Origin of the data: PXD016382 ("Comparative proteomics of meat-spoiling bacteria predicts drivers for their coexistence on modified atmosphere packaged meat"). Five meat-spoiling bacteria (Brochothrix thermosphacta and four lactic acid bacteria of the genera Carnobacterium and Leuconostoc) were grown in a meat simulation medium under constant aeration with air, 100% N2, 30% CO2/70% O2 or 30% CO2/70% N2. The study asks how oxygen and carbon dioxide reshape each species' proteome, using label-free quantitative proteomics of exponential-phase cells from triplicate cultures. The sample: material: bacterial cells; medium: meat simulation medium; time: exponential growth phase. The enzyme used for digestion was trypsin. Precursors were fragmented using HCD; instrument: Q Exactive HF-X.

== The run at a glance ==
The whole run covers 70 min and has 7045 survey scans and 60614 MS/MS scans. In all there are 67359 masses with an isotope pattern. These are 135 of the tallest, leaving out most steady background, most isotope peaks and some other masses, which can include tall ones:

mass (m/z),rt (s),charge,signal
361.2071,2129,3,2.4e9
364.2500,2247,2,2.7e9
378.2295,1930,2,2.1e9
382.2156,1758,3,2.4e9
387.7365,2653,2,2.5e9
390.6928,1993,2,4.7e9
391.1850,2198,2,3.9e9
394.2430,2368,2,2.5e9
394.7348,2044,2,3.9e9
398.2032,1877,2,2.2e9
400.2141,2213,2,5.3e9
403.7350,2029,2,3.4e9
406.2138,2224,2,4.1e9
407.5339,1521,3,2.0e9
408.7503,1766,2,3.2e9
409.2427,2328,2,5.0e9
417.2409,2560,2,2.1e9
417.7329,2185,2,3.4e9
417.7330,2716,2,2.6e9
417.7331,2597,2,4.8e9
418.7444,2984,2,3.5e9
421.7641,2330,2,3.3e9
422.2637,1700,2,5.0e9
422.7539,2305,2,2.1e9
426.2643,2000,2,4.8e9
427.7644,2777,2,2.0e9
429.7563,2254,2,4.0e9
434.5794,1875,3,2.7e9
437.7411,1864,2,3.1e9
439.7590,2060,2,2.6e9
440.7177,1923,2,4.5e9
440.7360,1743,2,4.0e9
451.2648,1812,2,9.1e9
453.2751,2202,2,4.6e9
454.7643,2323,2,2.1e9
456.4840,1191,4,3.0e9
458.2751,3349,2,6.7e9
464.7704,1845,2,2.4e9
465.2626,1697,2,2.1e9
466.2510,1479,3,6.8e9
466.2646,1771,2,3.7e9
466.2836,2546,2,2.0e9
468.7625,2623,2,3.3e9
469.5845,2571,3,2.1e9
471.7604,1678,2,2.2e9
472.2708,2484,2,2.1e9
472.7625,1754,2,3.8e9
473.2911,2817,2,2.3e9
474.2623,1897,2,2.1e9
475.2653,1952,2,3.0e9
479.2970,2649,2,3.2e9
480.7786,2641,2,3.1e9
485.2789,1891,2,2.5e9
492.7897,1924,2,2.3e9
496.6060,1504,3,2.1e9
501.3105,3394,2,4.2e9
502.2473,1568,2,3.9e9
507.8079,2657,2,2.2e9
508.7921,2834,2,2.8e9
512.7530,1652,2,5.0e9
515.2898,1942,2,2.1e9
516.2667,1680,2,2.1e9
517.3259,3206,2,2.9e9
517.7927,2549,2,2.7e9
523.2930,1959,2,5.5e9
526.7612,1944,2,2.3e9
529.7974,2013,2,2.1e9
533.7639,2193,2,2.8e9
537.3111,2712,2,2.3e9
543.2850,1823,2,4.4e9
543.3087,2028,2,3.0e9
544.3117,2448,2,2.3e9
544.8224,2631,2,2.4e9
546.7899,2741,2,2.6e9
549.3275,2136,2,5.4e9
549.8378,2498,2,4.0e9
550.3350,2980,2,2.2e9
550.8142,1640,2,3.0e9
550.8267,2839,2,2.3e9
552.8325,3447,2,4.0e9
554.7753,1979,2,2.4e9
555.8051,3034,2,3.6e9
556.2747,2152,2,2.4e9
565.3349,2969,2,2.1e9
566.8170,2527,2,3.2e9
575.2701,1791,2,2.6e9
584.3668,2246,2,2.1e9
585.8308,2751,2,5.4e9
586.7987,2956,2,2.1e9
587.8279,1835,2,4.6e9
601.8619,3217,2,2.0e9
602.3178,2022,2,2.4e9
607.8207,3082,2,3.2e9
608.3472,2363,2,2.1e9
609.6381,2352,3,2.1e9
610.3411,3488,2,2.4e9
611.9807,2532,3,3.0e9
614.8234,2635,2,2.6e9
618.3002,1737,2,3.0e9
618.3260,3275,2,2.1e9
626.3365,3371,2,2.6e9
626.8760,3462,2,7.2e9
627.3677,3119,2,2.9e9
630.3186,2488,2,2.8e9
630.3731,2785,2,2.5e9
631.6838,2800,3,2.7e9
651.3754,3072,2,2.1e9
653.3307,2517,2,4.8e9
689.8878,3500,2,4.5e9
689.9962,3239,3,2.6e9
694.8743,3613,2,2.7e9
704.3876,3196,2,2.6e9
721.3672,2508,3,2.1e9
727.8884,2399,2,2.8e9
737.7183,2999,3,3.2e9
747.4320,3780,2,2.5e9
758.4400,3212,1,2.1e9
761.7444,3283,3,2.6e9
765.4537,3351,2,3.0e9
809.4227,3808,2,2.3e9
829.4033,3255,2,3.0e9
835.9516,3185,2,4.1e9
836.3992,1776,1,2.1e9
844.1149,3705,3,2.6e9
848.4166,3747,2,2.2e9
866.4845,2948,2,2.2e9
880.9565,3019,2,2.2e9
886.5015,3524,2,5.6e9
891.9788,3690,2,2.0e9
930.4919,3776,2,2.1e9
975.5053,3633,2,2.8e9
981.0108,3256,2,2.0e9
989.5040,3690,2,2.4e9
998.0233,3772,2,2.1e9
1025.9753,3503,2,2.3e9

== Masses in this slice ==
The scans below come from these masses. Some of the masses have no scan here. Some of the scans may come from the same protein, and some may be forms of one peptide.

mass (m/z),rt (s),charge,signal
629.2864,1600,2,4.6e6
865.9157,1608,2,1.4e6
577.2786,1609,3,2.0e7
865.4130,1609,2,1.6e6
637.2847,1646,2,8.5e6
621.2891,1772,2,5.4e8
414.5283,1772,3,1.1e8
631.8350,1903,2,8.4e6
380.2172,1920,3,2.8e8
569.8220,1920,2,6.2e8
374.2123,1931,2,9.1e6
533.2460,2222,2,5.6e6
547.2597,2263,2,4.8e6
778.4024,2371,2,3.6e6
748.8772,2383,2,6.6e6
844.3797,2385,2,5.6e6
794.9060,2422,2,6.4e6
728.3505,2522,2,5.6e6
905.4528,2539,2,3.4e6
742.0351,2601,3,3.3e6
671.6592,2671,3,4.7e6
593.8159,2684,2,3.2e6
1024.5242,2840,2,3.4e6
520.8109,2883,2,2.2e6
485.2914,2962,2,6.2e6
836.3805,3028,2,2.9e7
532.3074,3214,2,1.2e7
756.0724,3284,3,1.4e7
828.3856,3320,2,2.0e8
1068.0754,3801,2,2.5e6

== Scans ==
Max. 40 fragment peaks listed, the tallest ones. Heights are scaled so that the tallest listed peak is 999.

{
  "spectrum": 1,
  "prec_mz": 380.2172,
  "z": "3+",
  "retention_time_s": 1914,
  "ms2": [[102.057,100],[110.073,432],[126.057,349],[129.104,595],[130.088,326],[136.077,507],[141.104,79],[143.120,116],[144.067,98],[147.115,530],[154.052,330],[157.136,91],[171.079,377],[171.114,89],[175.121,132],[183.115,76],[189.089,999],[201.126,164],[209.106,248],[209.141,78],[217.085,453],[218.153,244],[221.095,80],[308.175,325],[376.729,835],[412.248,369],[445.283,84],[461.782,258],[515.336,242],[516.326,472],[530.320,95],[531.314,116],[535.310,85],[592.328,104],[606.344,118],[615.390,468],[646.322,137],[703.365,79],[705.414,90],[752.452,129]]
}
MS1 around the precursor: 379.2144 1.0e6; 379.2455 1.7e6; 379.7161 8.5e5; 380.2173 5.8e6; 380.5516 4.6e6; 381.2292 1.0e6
Annotation: 102.057 is imm. E, 110.073 is imm. H, 129.104 is y1-H2O, 130.088 is y1-NH3, 143.120 is VA-CO internal, 147.115 is y1, 171.114 is VA internal, 189.089 is a2, 201.126 is y2-NH3, 209.106 is AH internal, 217.085 is b2, 218.153 is y2, 308.175 is VAH internal, 376.729 is y7++, 412.248 is y8++, 445.283 is y4, 461.782 is y9++, 516.326 is y5, 615.390 is y6, 752.452 is y7
Peptide candidates:
1) SEVAHVANLAK: 0.99
Source protein: Aspartyl/glutamyl-tRNA(Asn/Gln) amidotransferase subunit C (gatC, A0A9Q3XSA9)

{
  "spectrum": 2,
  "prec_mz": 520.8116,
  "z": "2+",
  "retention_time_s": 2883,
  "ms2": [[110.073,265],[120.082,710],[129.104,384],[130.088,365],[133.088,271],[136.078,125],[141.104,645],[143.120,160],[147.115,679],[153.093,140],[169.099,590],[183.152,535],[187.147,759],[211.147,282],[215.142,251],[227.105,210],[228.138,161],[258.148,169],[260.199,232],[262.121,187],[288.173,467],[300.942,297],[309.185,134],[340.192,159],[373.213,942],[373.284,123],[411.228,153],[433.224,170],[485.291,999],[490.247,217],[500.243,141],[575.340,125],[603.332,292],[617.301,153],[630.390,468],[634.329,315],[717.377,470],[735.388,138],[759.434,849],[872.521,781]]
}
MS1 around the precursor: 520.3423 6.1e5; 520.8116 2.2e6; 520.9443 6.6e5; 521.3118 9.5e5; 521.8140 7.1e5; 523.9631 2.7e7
Annotation: 129.104 is y1-H2O, 130.088 is y1-NH3, 141.104 is a2, 147.115 is y1, 169.099 is b2, 183.152 is PL-CO internal, 211.147 is PL internal, 260.199 is y2, 340.192 is PLE internal, 373.284 is y3, 411.228 is b4, 485.291 is y9++, 630.390 is y6, 759.434 is y7, 872.521 is y8
Peptide candidates:
1) APLEAADLIK: 0.99
Source protein: Aspartyl/glutamyl-tRNA(Asn/Gln) amidotransferase subunit C (gatC, A0A9Q3XSA9)

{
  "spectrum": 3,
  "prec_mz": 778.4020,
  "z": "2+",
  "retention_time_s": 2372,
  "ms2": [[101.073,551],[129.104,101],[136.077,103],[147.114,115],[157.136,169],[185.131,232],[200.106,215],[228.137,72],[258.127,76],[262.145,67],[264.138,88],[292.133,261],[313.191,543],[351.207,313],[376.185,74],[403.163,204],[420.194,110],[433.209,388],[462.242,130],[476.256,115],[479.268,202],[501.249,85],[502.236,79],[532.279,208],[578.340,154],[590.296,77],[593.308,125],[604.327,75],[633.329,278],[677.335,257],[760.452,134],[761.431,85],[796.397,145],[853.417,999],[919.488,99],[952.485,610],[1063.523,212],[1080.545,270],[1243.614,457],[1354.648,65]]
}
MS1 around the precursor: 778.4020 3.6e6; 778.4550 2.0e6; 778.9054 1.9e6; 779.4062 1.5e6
Annotation: 101.073 is imm. Q, 129.104 is y1-H2O, 136.077 is imm. Y, 147.114 is y1, 157.136 is a2, 185.131 is b2, 200.106 is AQ internal, 228.137 is QV internal, 262.145 is y2, 264.138 is QY-CO internal, 292.133 is QY internal, 313.191 is b3, 376.185 is y3, 420.194 is QYQ internal, 433.209 is y4, 476.256 is b4, 532.279 is y5, 633.329 is y6, 677.335 is y12-H2O++, 796.397 is y7, 853.417 is y8, 952.485 is y9, 1063.523 is y10-NH3, 1080.545 is y10, 1243.614 is y11, 1354.648 is y12-NH3
Peptide candidates:
1) IAQYQVGYTVGNDK: 0.99
Source protein: Conjugal transfer protein (KIJ12_01795, A0A9Q3SXJ9)

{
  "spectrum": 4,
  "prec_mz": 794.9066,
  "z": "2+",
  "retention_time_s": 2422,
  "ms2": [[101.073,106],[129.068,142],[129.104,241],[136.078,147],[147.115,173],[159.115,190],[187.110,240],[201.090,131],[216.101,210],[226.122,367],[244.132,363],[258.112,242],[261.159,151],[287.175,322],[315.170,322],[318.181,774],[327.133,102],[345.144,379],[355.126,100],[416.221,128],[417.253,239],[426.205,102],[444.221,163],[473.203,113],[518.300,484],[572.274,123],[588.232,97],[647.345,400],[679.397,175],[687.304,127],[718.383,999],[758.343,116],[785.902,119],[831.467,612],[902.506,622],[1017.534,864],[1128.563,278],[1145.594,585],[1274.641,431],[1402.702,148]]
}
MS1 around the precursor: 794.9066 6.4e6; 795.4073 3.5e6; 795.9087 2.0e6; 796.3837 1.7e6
Annotation: 101.073 is imm. Q, 129.068 is GA internal, 129.104 is y1-H2O, 147.115 is y1, 159.115 is a2, 187.110 is b2, 201.090 is AE internal, 216.101 is SGA internal, 226.122 is b3-H2O, 244.132 is b3, 258.112 is EQ internal, 261.159 is y2, 287.175 is a4, 315.170 is b4, 318.181 is y3, 345.144 is SGAE internal, 417.253 is y4, 426.205 is b5-H2O, 518.300 is y5, 572.274 is b6, 647.345 is y6, 687.304 is b7, 718.383 is y7, 758.343 is b8, 785.902 is parent-H2O++, 831.467 is y8, 902.506 is y9, 1017.534 is y10, 1128.563 is y11-NH3, 1145.594 is y11, 1274.641 is y12, 1402.702 is y14
Peptide candidates:
1) VSGAEQDALAETVGNK: 0.99
Source protein: DUF6287 domain-containing protein (C122C_0206, A0A9Q3XSG1)

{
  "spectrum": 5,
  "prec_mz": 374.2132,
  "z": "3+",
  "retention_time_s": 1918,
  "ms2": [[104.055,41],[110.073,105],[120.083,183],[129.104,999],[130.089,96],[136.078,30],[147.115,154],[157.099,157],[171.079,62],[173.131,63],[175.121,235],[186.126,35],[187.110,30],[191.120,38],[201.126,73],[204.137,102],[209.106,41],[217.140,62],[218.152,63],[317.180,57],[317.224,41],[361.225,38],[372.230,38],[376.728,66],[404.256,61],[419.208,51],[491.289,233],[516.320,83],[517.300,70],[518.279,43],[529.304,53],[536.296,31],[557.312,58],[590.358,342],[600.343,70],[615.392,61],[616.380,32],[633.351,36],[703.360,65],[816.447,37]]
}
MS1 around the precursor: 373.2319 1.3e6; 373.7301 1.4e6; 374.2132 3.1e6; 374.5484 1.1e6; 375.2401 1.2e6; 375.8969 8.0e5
Relative to scan 1, the neutral mass is about 18.01 Da lighter. Recurring here: that scan's y1, y2, y5, y6 and y7++.
Annotation: 110.073 is imm. H, 129.104 is y1-H2O, 130.089 is y1-NH3, 147.115 is y1, 171.079 is a2, 201.126 is y2-NH3, 218.152 is y2, 376.728 is y7++, 419.208 is E[Dehydrated]VAH internal, 516.320 is y5, 517.300 is y10++, 615.392 is y6
Peptide candidates:
1) SE[Dehydrated]VAHVANLAK: 0.70
2) S[Dehydrated]EVAHVANLAK: 0.15
Localization is not certain.
Source protein: Aspartyl/glutamyl-tRNA(Asn/Gln) amidotransferase subunit C (gatC, A0A9Q3XSA9)

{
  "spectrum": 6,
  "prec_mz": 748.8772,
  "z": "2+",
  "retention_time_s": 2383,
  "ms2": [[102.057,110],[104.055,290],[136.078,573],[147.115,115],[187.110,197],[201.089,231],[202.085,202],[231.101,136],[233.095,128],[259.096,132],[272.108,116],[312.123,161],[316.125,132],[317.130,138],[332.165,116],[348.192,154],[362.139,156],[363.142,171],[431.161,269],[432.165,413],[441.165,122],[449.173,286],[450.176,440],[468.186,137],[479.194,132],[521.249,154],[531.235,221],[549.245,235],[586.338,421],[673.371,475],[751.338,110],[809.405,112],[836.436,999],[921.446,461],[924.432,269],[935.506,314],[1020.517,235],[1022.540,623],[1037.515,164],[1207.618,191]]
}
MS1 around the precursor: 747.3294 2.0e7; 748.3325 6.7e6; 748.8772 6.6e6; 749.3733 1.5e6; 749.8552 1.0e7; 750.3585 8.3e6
Annotation: 104.055 is imm. M, 136.078 is imm. Y, 272.108 is b3-H2O, 317.130 is MGQ internal, 586.338 is y5, 673.371 is y6, 836.436 is y7, 935.506 is y8, 1022.540 is y9, 1207.618 is y11
Peptide candidates:
1) ASMGQSVYSPSLNR: 0.90
Source protein: Conjugal transfer protein (KIJ12_01795, A0A9Q3SXJ9)
Probably co-isolated: NSNYVGIEQDTMK (2+), giving 147.115 is y1, 202.085 is b2, 479.194 is b4, 751.338 is y6, 921.446 is y8, 1020.517 is y9

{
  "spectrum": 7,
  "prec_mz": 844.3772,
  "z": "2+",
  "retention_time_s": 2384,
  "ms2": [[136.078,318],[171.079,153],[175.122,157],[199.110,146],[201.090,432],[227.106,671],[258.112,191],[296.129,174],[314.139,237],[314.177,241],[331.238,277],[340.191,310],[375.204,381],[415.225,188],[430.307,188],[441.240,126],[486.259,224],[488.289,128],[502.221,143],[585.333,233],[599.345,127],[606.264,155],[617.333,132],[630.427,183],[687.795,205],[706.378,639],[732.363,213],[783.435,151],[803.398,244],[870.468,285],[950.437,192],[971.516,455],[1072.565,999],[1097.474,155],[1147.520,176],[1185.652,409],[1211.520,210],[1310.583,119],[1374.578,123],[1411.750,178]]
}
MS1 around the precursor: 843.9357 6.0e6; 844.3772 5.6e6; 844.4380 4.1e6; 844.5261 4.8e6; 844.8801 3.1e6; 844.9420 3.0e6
Annotation: 136.078 is imm. Y, 175.122 is y1, 201.090 is b2, 314.177 is b3, 375.204 is y3, 488.289 is y4, 606.264 is y10++, 617.333 is y5, 687.795 is y11++, 732.363 is y6, 803.398 is y7, 950.437 is y8, 1097.474 is y9, 1147.520 is y10-CH4SO, 1211.520 is y10, 1310.583 is y11-CH4SO, 1374.578 is y11
Peptide candidates:
1) EAIYNM[Oxidation]M[Oxidation]ADEIAER: 0.99
Source protein: Acyl carrier protein (acpP, A0A9Q3SXL3)
Probably co-isolated: TSSPEITTSTATYTVK (2+), giving 502.221 is b5, 783.435 is y7, 870.468 is y8, 971.516 is y9, 1072.565 is y10, 1185.652 is y11, 1411.750 is y13

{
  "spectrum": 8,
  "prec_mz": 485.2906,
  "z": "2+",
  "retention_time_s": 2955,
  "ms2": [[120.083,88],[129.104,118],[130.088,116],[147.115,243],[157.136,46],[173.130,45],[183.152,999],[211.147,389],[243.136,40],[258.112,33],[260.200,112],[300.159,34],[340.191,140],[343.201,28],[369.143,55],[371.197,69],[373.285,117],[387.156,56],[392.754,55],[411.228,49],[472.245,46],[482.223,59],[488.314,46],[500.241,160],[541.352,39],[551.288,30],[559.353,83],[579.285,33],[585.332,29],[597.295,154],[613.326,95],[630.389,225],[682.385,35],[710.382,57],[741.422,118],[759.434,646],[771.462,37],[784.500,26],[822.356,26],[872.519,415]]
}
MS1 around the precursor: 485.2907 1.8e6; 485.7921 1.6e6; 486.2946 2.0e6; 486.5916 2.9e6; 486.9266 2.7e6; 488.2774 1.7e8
Against scan 2, this peptide measures about 71.04 Da lighter. The peaks in common include that scan's y1, y2, y3, y6, y7 and y8. Shifted by that mass: that scan's b4 to 340.191 (b3 here).
Annotation: 129.104 is y1-H2O, 130.088 is y1-NH3, 147.115 is y1, 183.152 is a2, 211.147 is b2, 243.136 is LE internal, 258.112 is AAD internal, 260.200 is y2, 300.159 is ADL internal, 340.191 is b3, 371.197 is AADL internal, 373.285 is y3, 387.156 is EAAD internal, 411.228 is b4, 488.314 is y4, 559.353 is y5, 579.285 is b6-H2O, 597.295 is b6, 630.389 is y6, 682.385 is a7, 710.382 is b7, 741.422 is y7-H2O, 759.434 is y7, 872.519 is y8
Peptide candidates:
1) PLEAADLIK: 0.99
Source protein: Aspartyl/glutamyl-tRNA(Asn/Gln) amidotransferase subunit C (gatC, A0A9Q3XSA9)

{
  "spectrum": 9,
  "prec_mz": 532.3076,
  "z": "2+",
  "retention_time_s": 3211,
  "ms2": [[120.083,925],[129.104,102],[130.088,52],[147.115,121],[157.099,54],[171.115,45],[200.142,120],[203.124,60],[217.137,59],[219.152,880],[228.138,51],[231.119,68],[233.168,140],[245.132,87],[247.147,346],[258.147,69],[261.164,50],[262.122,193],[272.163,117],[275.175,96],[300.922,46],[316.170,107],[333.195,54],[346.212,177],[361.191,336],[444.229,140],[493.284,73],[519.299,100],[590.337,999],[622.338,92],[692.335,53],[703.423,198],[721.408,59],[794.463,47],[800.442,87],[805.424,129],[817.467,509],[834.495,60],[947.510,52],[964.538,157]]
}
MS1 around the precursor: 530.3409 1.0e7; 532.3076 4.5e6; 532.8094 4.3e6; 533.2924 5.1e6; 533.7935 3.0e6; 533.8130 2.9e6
Annotation: 120.083 is imm. F, 129.104 is y1-H2O, 130.088 is y1-NH3, 147.115 is y1, 200.142 is NL-CO internal, 217.137 is PF-CO internal, 219.152 is a2, 228.138 is NL internal, 245.132 is PF internal, 247.147 is b2, 258.147 is y2-NH3, 262.122 is FN internal, 275.175 is y2, 316.170 is PFA internal, 333.195 is a3, 346.212 is y3, 361.191 is b3, 444.229 is PFAQ internal, 493.284 is y4, 590.337 is y5, 703.423 is y6, 800.442 is y7-NH3, 817.467 is y7, 947.510 is y8-NH3, 964.538 is y8
Peptide candidates:
1) VFNLPFAQK: 0.99
Source protein: Conjugal transfer protein (KIJ12_01795, A0A9Q3SXJ9)

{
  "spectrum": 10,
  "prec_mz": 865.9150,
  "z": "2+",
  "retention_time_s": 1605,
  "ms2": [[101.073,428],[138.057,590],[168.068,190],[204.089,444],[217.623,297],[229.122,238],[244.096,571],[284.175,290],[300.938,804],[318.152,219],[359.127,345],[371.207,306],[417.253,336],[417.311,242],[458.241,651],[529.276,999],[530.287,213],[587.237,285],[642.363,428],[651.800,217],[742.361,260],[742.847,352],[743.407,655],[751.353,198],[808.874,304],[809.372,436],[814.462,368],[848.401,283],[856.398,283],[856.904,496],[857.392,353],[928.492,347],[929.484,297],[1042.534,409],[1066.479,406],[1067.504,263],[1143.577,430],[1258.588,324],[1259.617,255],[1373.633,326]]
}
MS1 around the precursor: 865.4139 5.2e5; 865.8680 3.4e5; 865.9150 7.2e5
Annotation: 101.073 is imm. Q, 229.122 is b2, 244.096 is DQ internal, 284.175 is y2, 371.207 is y3, 458.241 is y4, 529.276 is y5, 587.237 is b5, 642.363 is y6, 742.361 is y14-H2O++, 742.847 is y14-NH3++, 743.407 is y7, 751.353 is y14++, 808.874 is y15++, 809.372 is y15++ iso1, 814.462 is y8, 856.398 is parent-H2O++, 856.904 is parent-NH3++, 928.492 is y9, 1042.534 is y10, 1143.577 is y11, 1373.633 is y13
Peptide candidates:
1) IDQDDTNNATLASSHK isolated at M+1: 0.99
Source protein: Conjugal transfer protein (KIJ12_01795, A0A9Q3SXJ9)

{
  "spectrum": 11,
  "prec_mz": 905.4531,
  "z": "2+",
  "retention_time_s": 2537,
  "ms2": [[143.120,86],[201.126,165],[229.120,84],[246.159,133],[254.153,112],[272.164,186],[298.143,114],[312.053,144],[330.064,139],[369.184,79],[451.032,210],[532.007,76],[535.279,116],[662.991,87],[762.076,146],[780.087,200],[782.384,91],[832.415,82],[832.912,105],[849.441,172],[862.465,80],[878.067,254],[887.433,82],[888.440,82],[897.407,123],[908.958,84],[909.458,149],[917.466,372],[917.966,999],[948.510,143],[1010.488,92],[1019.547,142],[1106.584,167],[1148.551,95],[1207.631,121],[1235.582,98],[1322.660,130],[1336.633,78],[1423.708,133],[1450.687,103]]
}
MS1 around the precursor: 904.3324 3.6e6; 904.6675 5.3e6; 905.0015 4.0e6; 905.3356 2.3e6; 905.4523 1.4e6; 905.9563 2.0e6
Annotation: 201.126 is a2, 229.120 is b2, 298.143 is b3-H2O, 369.184 is b4-H2O, 535.279 is y5, 782.384 is y16-H2O++, 832.415 is y8-NH3, 849.441 is y8, 948.510 is y9, 1019.547 is y10, 1106.584 is y11, 1207.631 is y12, 1322.660 is y13, 1423.708 is y14
Peptide candidates:
1) EVSATDTSAVNSLSSVDK: 0.99
Source protein: DUF6287 domain-containing protein (C122C_0206, A0A9Q3XSG1)

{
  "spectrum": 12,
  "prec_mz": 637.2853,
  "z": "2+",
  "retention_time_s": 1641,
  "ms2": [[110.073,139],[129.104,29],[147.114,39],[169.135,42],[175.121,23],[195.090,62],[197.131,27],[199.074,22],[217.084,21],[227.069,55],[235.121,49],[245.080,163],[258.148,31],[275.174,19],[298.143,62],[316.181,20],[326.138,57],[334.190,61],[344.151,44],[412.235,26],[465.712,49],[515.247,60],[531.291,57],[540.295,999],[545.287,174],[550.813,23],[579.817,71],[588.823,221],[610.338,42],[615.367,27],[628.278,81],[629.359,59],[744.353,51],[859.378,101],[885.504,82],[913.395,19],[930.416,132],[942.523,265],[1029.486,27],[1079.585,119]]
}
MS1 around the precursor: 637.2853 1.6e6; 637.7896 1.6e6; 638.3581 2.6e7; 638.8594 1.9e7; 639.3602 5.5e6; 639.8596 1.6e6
Annotation: 110.073 is imm. H, 129.104 is y1-H2O, 147.114 is y1, 217.084 is a2, 227.069 is b2-H2O, 245.080 is b2, 258.148 is y2-NH3, 275.174 is y2, 326.138 is b3-H2O, 344.151 is b3, 412.235 is y3, 465.712 is y7++, 515.247 is y8++, 628.278 is parent-H2O++, 744.353 is y5, 859.378 is y6, 913.395 is y7-NH3, 930.416 is y7, 1029.486 is y8
Peptide candidates:
1) EDVADNW[Dioxidation]HQK: 0.90
Source protein: Aspartyl/glutamyl-tRNA(Asn/Gln) amidotransferase subunit C (gatC, A0A9Q3XSA9)

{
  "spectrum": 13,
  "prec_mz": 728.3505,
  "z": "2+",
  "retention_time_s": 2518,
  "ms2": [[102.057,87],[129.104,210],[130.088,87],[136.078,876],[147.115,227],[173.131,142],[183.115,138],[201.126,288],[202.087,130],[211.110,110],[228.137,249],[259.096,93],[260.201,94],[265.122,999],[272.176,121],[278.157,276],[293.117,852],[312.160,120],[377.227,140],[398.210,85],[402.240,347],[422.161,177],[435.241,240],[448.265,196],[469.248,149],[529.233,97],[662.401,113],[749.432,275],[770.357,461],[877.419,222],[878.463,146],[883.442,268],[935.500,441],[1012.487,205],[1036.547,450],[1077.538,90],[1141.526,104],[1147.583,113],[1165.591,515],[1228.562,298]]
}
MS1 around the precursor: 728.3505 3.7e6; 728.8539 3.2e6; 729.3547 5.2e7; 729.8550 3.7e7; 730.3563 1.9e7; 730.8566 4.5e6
Annotation: 102.057 is imm. E, 136.078 is imm. Y, 211.110 is b2-NH3, 228.137 is b2, 272.176 is y2, 435.241 is y3, 770.357 is y6, 883.442 is y7, 1012.487 is y8, 1141.526 is y9, 1228.562 is y10
Peptide candidates:
1) INSEELGYDYPR: 0.99
Source protein: Acetyltransferase, GNAT family (C122C_0653, A0ABP2B1S6)

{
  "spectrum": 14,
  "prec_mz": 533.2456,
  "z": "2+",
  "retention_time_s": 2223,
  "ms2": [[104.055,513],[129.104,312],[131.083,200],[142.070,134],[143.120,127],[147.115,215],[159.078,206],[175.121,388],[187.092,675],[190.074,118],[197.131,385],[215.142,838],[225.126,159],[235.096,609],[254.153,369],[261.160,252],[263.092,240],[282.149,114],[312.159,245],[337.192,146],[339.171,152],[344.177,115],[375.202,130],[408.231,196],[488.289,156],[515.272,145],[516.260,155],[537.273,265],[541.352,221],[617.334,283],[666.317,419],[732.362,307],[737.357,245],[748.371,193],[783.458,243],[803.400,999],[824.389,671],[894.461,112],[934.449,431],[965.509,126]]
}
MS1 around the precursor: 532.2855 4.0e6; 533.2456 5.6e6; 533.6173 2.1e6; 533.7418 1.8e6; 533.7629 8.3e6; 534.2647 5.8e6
Compared with scan 7, the neutral mass is about 622.26 Da lighter. The peaks in common include that scan's y1, y3, y4, y5, y6 and y7.
Annotation: 104.055 is imm. M, 175.121 is y1, 235.096 is a2, 263.092 is b2, 375.202 is y3, 488.289 is y4, 617.334 is y5, 732.362 is y6, 803.400 is y7, 934.449 is y8
Peptide candidates:
1) MMADEIAER: 0.99
Source protein: Acyl carrier protein (acpP, A0A9Q3SXL3)

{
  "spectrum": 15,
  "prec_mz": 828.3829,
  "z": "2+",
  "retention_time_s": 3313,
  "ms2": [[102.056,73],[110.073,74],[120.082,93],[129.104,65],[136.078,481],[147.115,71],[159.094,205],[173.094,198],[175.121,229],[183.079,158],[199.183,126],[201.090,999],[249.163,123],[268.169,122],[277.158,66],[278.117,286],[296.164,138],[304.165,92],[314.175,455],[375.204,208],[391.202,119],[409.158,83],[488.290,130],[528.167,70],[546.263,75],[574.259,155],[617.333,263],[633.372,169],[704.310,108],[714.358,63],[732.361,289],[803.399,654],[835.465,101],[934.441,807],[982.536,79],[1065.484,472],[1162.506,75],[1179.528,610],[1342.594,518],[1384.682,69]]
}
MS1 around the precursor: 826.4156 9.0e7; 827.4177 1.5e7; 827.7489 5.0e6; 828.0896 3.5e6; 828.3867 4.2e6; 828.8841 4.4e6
Relative to scan 7, this peptide measures about 31.99 Da lighter. Shared peaks include that scan's b2, b3, y1, y3, y4, y5, y6 and y7. Shifted by that mass: that scan's y9 to 1065.484, y10 to 1179.528, y11 to 1342.594.
Annotation: 102.056 is a1, 136.078 is imm. Y, 173.094 is a2, 175.121 is y1, 183.079 is b2-H2O, 201.090 is b2, 249.163 is IY-CO internal, 277.158 is IY internal, 278.117 is YN internal, 296.164 is b3-H2O, 304.165 is y2, 314.175 is b3, 375.204 is y3, 391.202 is IYN internal, 409.158 is YNM internal, 488.290 is y4, 574.259 is b5-NH3, 617.333 is y5, 704.310 is b6-H2O, 714.358 is y6-H2O, 732.361 is y6, 803.399 is y7, 934.441 is y8, 1065.484 is y9, 1162.506 is y10-NH3, 1179.528 is y10, 1342.594 is y11
Peptide candidates:
1) EAIYNMMADEIAER: 0.99
Source protein: Acyl carrier protein (acpP, A0A9Q3SXL3)

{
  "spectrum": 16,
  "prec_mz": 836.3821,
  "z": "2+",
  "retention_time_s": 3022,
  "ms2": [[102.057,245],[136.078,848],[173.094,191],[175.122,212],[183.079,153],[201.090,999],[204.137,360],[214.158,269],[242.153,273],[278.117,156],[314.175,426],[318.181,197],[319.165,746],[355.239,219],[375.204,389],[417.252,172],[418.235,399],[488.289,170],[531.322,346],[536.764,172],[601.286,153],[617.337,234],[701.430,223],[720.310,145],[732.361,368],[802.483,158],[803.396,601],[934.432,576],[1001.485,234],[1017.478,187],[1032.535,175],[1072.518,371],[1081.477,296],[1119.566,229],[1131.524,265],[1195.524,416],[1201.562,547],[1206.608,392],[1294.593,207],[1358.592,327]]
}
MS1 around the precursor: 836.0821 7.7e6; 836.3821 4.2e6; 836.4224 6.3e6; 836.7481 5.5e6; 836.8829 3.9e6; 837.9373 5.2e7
Relative to scan 7, this peptide measures about 15.99 Da lighter. The peaks in common include that scan's b2, b3, y1, y3, y4, y5, y6 and y7. Shifted by that mass: that scan's y9 to 1081.477, y10 to 1195.524, y11 to 1358.592.
Annotation: 102.057 is a1, 136.078 is imm. Y, 173.094 is a2, 175.122 is y1, 183.079 is b2-H2O, 201.090 is b2, 278.117 is YN internal, 314.175 is b3, 375.204 is y3, 488.289 is y4, 617.337 is y5, 720.310 is b6-H2O, 732.361 is y6, 803.396 is y7, 1017.478 is y9-CH4SO, 1081.477 is y9, 1131.524 is y10-CH4SO, 1195.524 is y10, 1294.593 is y11-CH4SO, 1358.592 is y11
Peptide candidates:
1) EAIYNM[Oxidation]MADEIAER: 0.99
Source protein: Acyl carrier protein (acpP, A0A9Q3SXL3)

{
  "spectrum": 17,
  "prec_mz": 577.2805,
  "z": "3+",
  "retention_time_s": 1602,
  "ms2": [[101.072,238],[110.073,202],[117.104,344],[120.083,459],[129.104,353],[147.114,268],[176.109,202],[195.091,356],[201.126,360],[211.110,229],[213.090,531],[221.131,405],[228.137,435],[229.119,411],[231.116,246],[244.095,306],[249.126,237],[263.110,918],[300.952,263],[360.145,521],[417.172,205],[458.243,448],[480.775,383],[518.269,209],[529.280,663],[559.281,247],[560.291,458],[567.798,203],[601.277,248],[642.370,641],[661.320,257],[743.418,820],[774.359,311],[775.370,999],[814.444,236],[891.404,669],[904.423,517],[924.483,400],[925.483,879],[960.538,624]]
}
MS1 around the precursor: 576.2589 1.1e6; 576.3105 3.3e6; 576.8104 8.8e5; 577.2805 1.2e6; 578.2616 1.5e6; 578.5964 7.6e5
Annotation: 101.072 is imm. Q, 110.073 is imm. H, 129.104 is y1-H2O, 147.114 is y1, 201.126 is a2, 211.110 is b2-H2O, 229.119 is b2, 458.243 is y4, 529.280 is y5, 642.370 is y6, 743.418 is y7, 814.444 is y8
Peptide candidates:
1) IDQDDTNNATLASSHK: 0.90
Source protein: Conjugal transfer protein (KIJ12_01795, A0A9Q3SXJ9)

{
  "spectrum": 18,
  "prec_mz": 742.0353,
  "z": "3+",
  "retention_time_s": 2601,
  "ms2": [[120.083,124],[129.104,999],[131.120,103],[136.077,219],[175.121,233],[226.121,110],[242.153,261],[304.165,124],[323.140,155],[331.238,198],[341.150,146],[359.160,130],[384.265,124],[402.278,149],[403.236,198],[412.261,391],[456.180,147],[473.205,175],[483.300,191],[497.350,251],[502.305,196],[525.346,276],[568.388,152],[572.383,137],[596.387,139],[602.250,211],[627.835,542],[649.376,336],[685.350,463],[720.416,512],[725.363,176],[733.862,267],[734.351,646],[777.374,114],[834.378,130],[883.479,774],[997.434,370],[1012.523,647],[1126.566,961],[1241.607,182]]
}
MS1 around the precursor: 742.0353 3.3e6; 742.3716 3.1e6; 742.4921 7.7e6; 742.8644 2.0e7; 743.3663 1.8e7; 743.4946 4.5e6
Annotation: 120.083 is imm. F, 129.104 is y1-H2O, 136.077 is imm. Y, 725.363 is b6, 997.434 is y8, 1012.523 is b9
Peptide candidates:
1) KYFATNISSTIYDNQDSQK isolated at M+1: 0.60
Source protein: Conjugal transfer protein (KIJ12_01795, A0A9Q3SXJ9), if the peptide is right

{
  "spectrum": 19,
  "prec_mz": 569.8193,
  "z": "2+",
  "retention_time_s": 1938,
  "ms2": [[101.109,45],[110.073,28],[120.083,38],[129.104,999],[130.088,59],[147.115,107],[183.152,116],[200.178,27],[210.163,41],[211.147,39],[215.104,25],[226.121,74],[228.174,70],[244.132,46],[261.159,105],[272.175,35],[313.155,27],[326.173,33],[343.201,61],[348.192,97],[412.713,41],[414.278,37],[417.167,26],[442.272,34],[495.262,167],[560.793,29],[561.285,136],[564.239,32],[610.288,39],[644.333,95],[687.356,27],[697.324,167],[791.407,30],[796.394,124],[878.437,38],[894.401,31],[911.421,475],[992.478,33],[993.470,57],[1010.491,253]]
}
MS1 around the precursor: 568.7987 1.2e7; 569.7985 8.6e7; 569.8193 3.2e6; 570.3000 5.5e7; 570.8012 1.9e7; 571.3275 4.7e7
Annotation: 110.073 is imm. H, 129.104 is y1-H2O, 130.088 is y1-NH3, 147.115 is y1
Peptide candidates:
1) SEVAHVANLAK: 0.60
Source protein: Aspartyl/glutamyl-tRNA(Asn/Gln) amidotransferase subunit C (gatC, A0A9Q3XSA9), if the peptide is right

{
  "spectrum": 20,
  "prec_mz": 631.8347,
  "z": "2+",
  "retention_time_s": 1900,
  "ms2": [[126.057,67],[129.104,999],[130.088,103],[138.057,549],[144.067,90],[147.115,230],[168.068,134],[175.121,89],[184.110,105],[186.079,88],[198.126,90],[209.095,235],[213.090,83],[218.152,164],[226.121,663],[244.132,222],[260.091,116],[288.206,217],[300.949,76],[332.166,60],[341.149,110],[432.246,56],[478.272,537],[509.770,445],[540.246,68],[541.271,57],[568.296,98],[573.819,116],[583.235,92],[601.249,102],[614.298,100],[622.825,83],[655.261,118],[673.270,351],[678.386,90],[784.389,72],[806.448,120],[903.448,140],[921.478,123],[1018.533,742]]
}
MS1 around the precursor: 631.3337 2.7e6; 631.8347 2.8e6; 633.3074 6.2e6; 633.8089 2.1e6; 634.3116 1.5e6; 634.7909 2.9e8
Annotation: 129.104 is y1-H2O, 130.088 is y1-NH3, 147.115 is y1, 213.090 is PD internal, 218.152 is y2, 226.121 is b2-H2O, 244.132 is b2, 332.166 is PYA internal, 341.149 is PDQ internal, 478.272 is y4, 509.770 is y9++, 541.271 is PDQSL internal, 573.819 is y10++, 622.825 is parent-NH3++, 678.386 is y6, 784.389 is b7, 806.448 is y7, 921.478 is y8, 1018.533 is y9
Peptide candidates:
1) DKPDQSLPYAK isolated at M+1: 0.99
Source protein: Conjugal transfer protein (KIJ12_01795, A0A9Q3SXJ9)

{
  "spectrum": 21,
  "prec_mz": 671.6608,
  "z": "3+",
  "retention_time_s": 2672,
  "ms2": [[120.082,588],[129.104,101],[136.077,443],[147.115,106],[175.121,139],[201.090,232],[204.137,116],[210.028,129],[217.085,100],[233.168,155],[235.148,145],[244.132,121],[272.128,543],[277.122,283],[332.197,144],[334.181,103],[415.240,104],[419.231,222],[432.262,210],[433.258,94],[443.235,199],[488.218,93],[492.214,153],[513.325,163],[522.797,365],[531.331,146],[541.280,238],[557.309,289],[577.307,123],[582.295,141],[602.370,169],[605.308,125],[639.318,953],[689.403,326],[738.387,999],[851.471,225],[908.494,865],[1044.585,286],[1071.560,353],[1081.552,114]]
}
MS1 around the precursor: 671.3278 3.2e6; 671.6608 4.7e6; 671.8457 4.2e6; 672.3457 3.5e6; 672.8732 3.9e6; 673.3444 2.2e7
Annotation: none made
Peptide candidates: unidentified

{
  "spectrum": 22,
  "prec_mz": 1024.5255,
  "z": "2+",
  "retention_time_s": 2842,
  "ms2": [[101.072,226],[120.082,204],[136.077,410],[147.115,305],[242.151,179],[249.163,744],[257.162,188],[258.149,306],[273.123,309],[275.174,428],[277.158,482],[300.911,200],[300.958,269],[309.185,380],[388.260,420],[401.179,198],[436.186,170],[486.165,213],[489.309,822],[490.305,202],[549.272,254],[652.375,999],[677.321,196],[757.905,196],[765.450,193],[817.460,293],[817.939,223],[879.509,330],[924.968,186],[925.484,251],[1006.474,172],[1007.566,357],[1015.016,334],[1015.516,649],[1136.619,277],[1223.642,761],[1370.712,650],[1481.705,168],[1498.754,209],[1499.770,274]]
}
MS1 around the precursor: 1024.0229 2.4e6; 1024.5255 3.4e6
Annotation: 101.072 is imm. Q, 120.082 is imm. F, 136.077 is imm. Y, 147.115 is y1, 242.151 is LQ internal, 249.163 is a2, 257.162 is y2-H2O, 258.149 is y2-NH3, 273.123 is SGQ internal, 275.174 is y2, 277.158 is b2, 388.260 is y3, 436.186 is YSGQ internal, 489.309 is y4, 549.272 is b5, 652.375 is y5, 879.509 is y7, 1007.566 is y8, 1015.016 is parent-H2O++, 1015.516 is parent-NH3++, 1136.619 is y9, 1223.642 is y10, 1370.712 is y11
Peptide candidates:
1) IYSGQQFSEQNIYTLQK isolated at M+1: 0.99
Source protein: DUF6287 domain-containing protein (C122C_0206, A0A9Q3XSG1)

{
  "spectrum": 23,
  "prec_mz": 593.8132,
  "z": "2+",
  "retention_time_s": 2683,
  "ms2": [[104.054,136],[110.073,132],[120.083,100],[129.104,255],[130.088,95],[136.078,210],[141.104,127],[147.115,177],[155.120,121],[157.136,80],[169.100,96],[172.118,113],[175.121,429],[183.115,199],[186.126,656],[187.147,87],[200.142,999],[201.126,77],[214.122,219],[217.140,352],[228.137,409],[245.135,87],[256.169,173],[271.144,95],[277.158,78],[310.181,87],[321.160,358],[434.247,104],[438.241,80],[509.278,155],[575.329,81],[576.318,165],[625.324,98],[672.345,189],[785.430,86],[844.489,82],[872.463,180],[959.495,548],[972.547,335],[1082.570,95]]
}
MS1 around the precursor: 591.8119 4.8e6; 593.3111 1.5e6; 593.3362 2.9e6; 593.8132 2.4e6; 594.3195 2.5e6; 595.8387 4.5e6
Annotation: 129.104 is y1-H2O, 130.088 is y1-NH3, 136.078 is imm. Y, 147.115 is y1, 200.142 is a2, 228.137 is b2, 310.181 is y2, 438.241 is y3, 509.278 is y4, 672.345 is y5, 785.430 is y6, 872.463 is y7, 959.495 is y8
Peptide candidates:
1) NLSSLYAQYK: 0.90
Source protein: DUF6287 domain-containing protein (C122C_0206, A0A9Q3XSG1)

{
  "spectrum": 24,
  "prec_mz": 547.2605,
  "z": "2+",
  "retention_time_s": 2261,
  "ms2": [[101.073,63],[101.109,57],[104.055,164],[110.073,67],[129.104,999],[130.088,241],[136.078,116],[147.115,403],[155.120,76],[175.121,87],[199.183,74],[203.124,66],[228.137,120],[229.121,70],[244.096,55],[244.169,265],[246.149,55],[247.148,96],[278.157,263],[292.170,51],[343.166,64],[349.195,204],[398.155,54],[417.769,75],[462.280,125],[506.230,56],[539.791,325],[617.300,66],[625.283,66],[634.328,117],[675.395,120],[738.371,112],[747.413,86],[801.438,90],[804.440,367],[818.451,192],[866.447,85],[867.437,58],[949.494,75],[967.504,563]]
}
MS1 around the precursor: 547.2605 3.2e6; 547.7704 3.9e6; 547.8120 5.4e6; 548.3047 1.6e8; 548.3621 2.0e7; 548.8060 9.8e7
Annotation: none made
Peptide candidates: no peptide assigned

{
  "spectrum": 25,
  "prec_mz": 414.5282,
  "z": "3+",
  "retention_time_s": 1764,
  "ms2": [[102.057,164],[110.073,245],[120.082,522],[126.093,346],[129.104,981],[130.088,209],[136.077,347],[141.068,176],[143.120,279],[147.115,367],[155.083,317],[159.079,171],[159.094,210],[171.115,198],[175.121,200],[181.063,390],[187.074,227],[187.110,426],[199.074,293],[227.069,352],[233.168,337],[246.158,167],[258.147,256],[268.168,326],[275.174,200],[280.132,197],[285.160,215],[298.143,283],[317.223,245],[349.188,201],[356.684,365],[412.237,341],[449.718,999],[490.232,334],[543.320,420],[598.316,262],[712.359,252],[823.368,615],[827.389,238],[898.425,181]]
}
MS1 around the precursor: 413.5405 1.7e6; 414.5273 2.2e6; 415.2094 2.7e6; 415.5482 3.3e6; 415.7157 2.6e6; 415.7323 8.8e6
Against scan 12, the neutral mass is about 31.99 Da lighter. Recurring here: scan 12's y1, y2 and y3. Shifted by that mass, divided by the ion's charge: that scan's y5 to 712.359, y6 to 827.389, y7 to 898.425, y7++ to 449.718.
Annotation: 102.057 is a1, 110.073 is imm. H, 129.104 is y1-H2O, 130.088 is y1-NH3, 147.115 is y1, 159.094 is imm. W, 227.069 is b2-H2O, 258.147 is y2-NH3, 275.174 is y2, 356.684 is y5++, 412.237 is y3, 449.718 is y7++, 598.316 is y4, 712.359 is y5, 827.389 is y6, 898.425 is y7
Peptide candidates:
1) EDVADNWHQK: 0.99
Source protein: Aspartyl/glutamyl-tRNA(Asn/Gln) amidotransferase subunit C (gatC, A0A9Q3XSA9)

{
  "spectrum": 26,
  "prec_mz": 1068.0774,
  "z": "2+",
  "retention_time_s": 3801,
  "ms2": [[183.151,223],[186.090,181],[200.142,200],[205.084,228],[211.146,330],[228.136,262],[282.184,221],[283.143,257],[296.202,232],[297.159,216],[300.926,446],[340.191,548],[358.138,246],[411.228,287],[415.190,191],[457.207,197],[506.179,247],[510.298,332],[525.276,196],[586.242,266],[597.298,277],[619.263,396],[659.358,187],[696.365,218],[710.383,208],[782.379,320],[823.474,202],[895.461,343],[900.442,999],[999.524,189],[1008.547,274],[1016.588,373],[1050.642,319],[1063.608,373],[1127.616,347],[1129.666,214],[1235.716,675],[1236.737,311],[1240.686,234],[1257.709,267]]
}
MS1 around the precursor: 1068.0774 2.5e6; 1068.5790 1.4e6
Annotation: 186.090 is b2, 205.084 is y2, 282.184 is APL internal, 283.143 is b3, 340.191 is PLE internal, 411.228 is APLE internal, 415.190 is LDGE internal, 506.179 is y5, 510.298 is PAILD internal, 525.276 is b5, 597.298 is PLEAAD internal, 619.263 is y6, 782.379 is b8, 895.461 is b9, 900.442 is y9, 999.524 is y10, 1008.547 is b10, 1127.616 is y11, 1235.716 is b12, 1240.686 is y12
Peptide candidates:
1) NAPLEAADLIKVPAILDGEGE: 0.99
Source protein: Aspartyl/glutamyl-tRNA(Asn/Gln) amidotransferase subunit C (gatC, A0A9Q3XSA9)

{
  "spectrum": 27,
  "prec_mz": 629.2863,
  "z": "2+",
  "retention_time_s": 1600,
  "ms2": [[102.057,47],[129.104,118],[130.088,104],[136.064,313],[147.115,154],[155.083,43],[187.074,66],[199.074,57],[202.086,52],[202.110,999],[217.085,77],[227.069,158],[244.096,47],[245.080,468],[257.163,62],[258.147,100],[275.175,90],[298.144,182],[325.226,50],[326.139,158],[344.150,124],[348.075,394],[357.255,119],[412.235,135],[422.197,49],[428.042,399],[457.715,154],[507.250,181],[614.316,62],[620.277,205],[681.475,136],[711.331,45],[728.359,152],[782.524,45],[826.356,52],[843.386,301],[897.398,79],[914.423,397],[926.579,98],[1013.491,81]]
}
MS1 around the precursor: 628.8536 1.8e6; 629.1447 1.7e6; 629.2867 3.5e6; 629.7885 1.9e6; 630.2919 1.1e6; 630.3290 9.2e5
Relative to scan 25, this peptide measures about 16.00 Da heavier. The peaks in common include that scan's y1, y2 and y3. Shifted by that mass, divided by the ion's charge: that scan's y4 to 614.316, y5 to 728.359, y6 to 843.386, y7 to 914.423, y7++ to 457.715.
Annotation: 102.057 is a1, 129.104 is y1-H2O, 130.088 is y1-NH3, 147.115 is y1, 187.074 is AD internal, 217.085 is a2, 227.069 is b2-H2O, 245.080 is b2, 257.163 is y2-H2O, 258.147 is y2-NH3, 275.175 is y2, 326.139 is b3-H2O, 344.150 is b3, 412.235 is y3, 422.197 is y6++, 457.715 is y7++, 507.250 is y8++, 614.316 is y4, 620.277 is parent-H2O++, 711.331 is y5-NH3, 728.359 is y5, 826.356 is y6-NH3, 843.386 is y6, 897.398 is y7-NH3, 914.423 is y7, 1013.491 is y8
Peptide candidates:
1) EDVADNW[Oxidation]HQK: 0.75
Source protein: Aspartyl/glutamyl-tRNA(Asn/Gln) amidotransferase subunit C (gatC, A0A9Q3XSA9), if the peptide is right

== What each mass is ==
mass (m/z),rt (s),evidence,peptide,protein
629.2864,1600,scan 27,EDVADNW[Oxidation]HQK (uncertain),"gatC, if the peptide is right"
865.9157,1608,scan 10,IDQDDTNNATLASSHK isolated at M+1,Conjugal transfer protein (A0A9Q3SXJ9)
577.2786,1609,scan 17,IDQDDTNNATLASSHK,Conjugal transfer protein (A0A9Q3SXJ9)
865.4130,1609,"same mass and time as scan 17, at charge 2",IDQDDTNNATLASSHK,Conjugal transfer protein (A0A9Q3SXJ9)
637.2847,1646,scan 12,EDVADNW[Dioxidation]HQK,gatC
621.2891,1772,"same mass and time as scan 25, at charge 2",EDVADNWHQK,gatC
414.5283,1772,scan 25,EDVADNWHQK,gatC
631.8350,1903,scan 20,DKPDQSLPYAK isolated at M+1,Conjugal transfer protein (A0A9Q3SXJ9)
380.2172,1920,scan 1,SEVAHVANLAK,gatC
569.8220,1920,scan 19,SEVAHVANLAK (uncertain),"gatC, if the peptide is right"
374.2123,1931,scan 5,SE[Dehydrated]VAHVANLAK (site uncertain),gatC
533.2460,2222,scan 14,MMADEIAER,acpP
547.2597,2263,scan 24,not assigned,-
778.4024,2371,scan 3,IAQYQVGYTVGNDK,Conjugal transfer protein (A0A9Q3SXJ9)
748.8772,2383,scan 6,ASMGQSVYSPSLNR,Conjugal transfer protein (A0A9Q3SXJ9)
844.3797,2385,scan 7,EAIYNM[Oxidation]M[Oxidation]ADEIAER,acpP
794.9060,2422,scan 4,VSGAEQDALAETVGNK,DUF6287 domain-containing protein (A0A9Q3XSG1)
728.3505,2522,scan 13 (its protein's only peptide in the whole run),INSEELGYDYPR,"Acetyltransferase, GNAT family (A0ABP2B1S6) (rests on one peptide)"
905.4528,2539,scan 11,EVSATDTSAVNSLSSVDK,DUF6287 domain-containing protein (A0A9Q3XSG1)
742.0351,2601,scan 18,KYFATNISSTIYDNQDSQK isolated at M+1 (uncertain),"Conjugal transfer protein (A0A9Q3SXJ9), if the peptide is right"
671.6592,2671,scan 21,not assigned,-
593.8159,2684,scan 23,NLSSLYAQYK,DUF6287 domain-containing protein (A0A9Q3XSG1)
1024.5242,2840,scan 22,IYSGQQFSEQNIYTLQK isolated at M+1,DUF6287 domain-containing protein (A0A9Q3XSG1)
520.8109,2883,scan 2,APLEAADLIK,gatC
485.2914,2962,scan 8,PLEAADLIK,gatC
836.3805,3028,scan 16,EAIYNM[Oxidation]MADEIAER,acpP
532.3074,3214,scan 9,VFNLPFAQK,Conjugal transfer protein (A0A9Q3SXJ9)
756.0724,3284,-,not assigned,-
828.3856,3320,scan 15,EAIYNMMADEIAER,acpP
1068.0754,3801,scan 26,NAPLEAADLIKVPAILDGEGE,gatC

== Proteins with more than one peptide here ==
- Scans 1, 2, 5, 8, 12, 25 and 26: 5 peptides of Aspartyl/glutamyl-tRNA(Asn/Gln) amidotransferase subunit C (gatC, A0A9Q3XSA9). These scans cover residues 9-19, 67-76 and 82-102 of its 102 residues. Scans 19 and 27 may belong here too.
- Scans 3, 6, 9, 10, 17 and 20: 5 peptides of Conjugal transfer protein (KIJ12_01795, A0A9Q3SXJ9). These scans cover residues 17-27, 81-94, 159-172, 178-186 and 211-226 of its 323 residues. Scan 18 may belong here too.
- Scans 4, 11, 22 and 23: 4 peptides of DUF6287 domain-containing protein (C122C_0206, A0A9Q3XSG1). These scans cover residues 174-208 and 310-335 of its 349 residues.
- Scans 7, 14, 15 and 16: 2 peptides of Acyl carrier protein (acpP, A0A9Q3SXL3). These scans cover residues 6-19 of its 82 residues.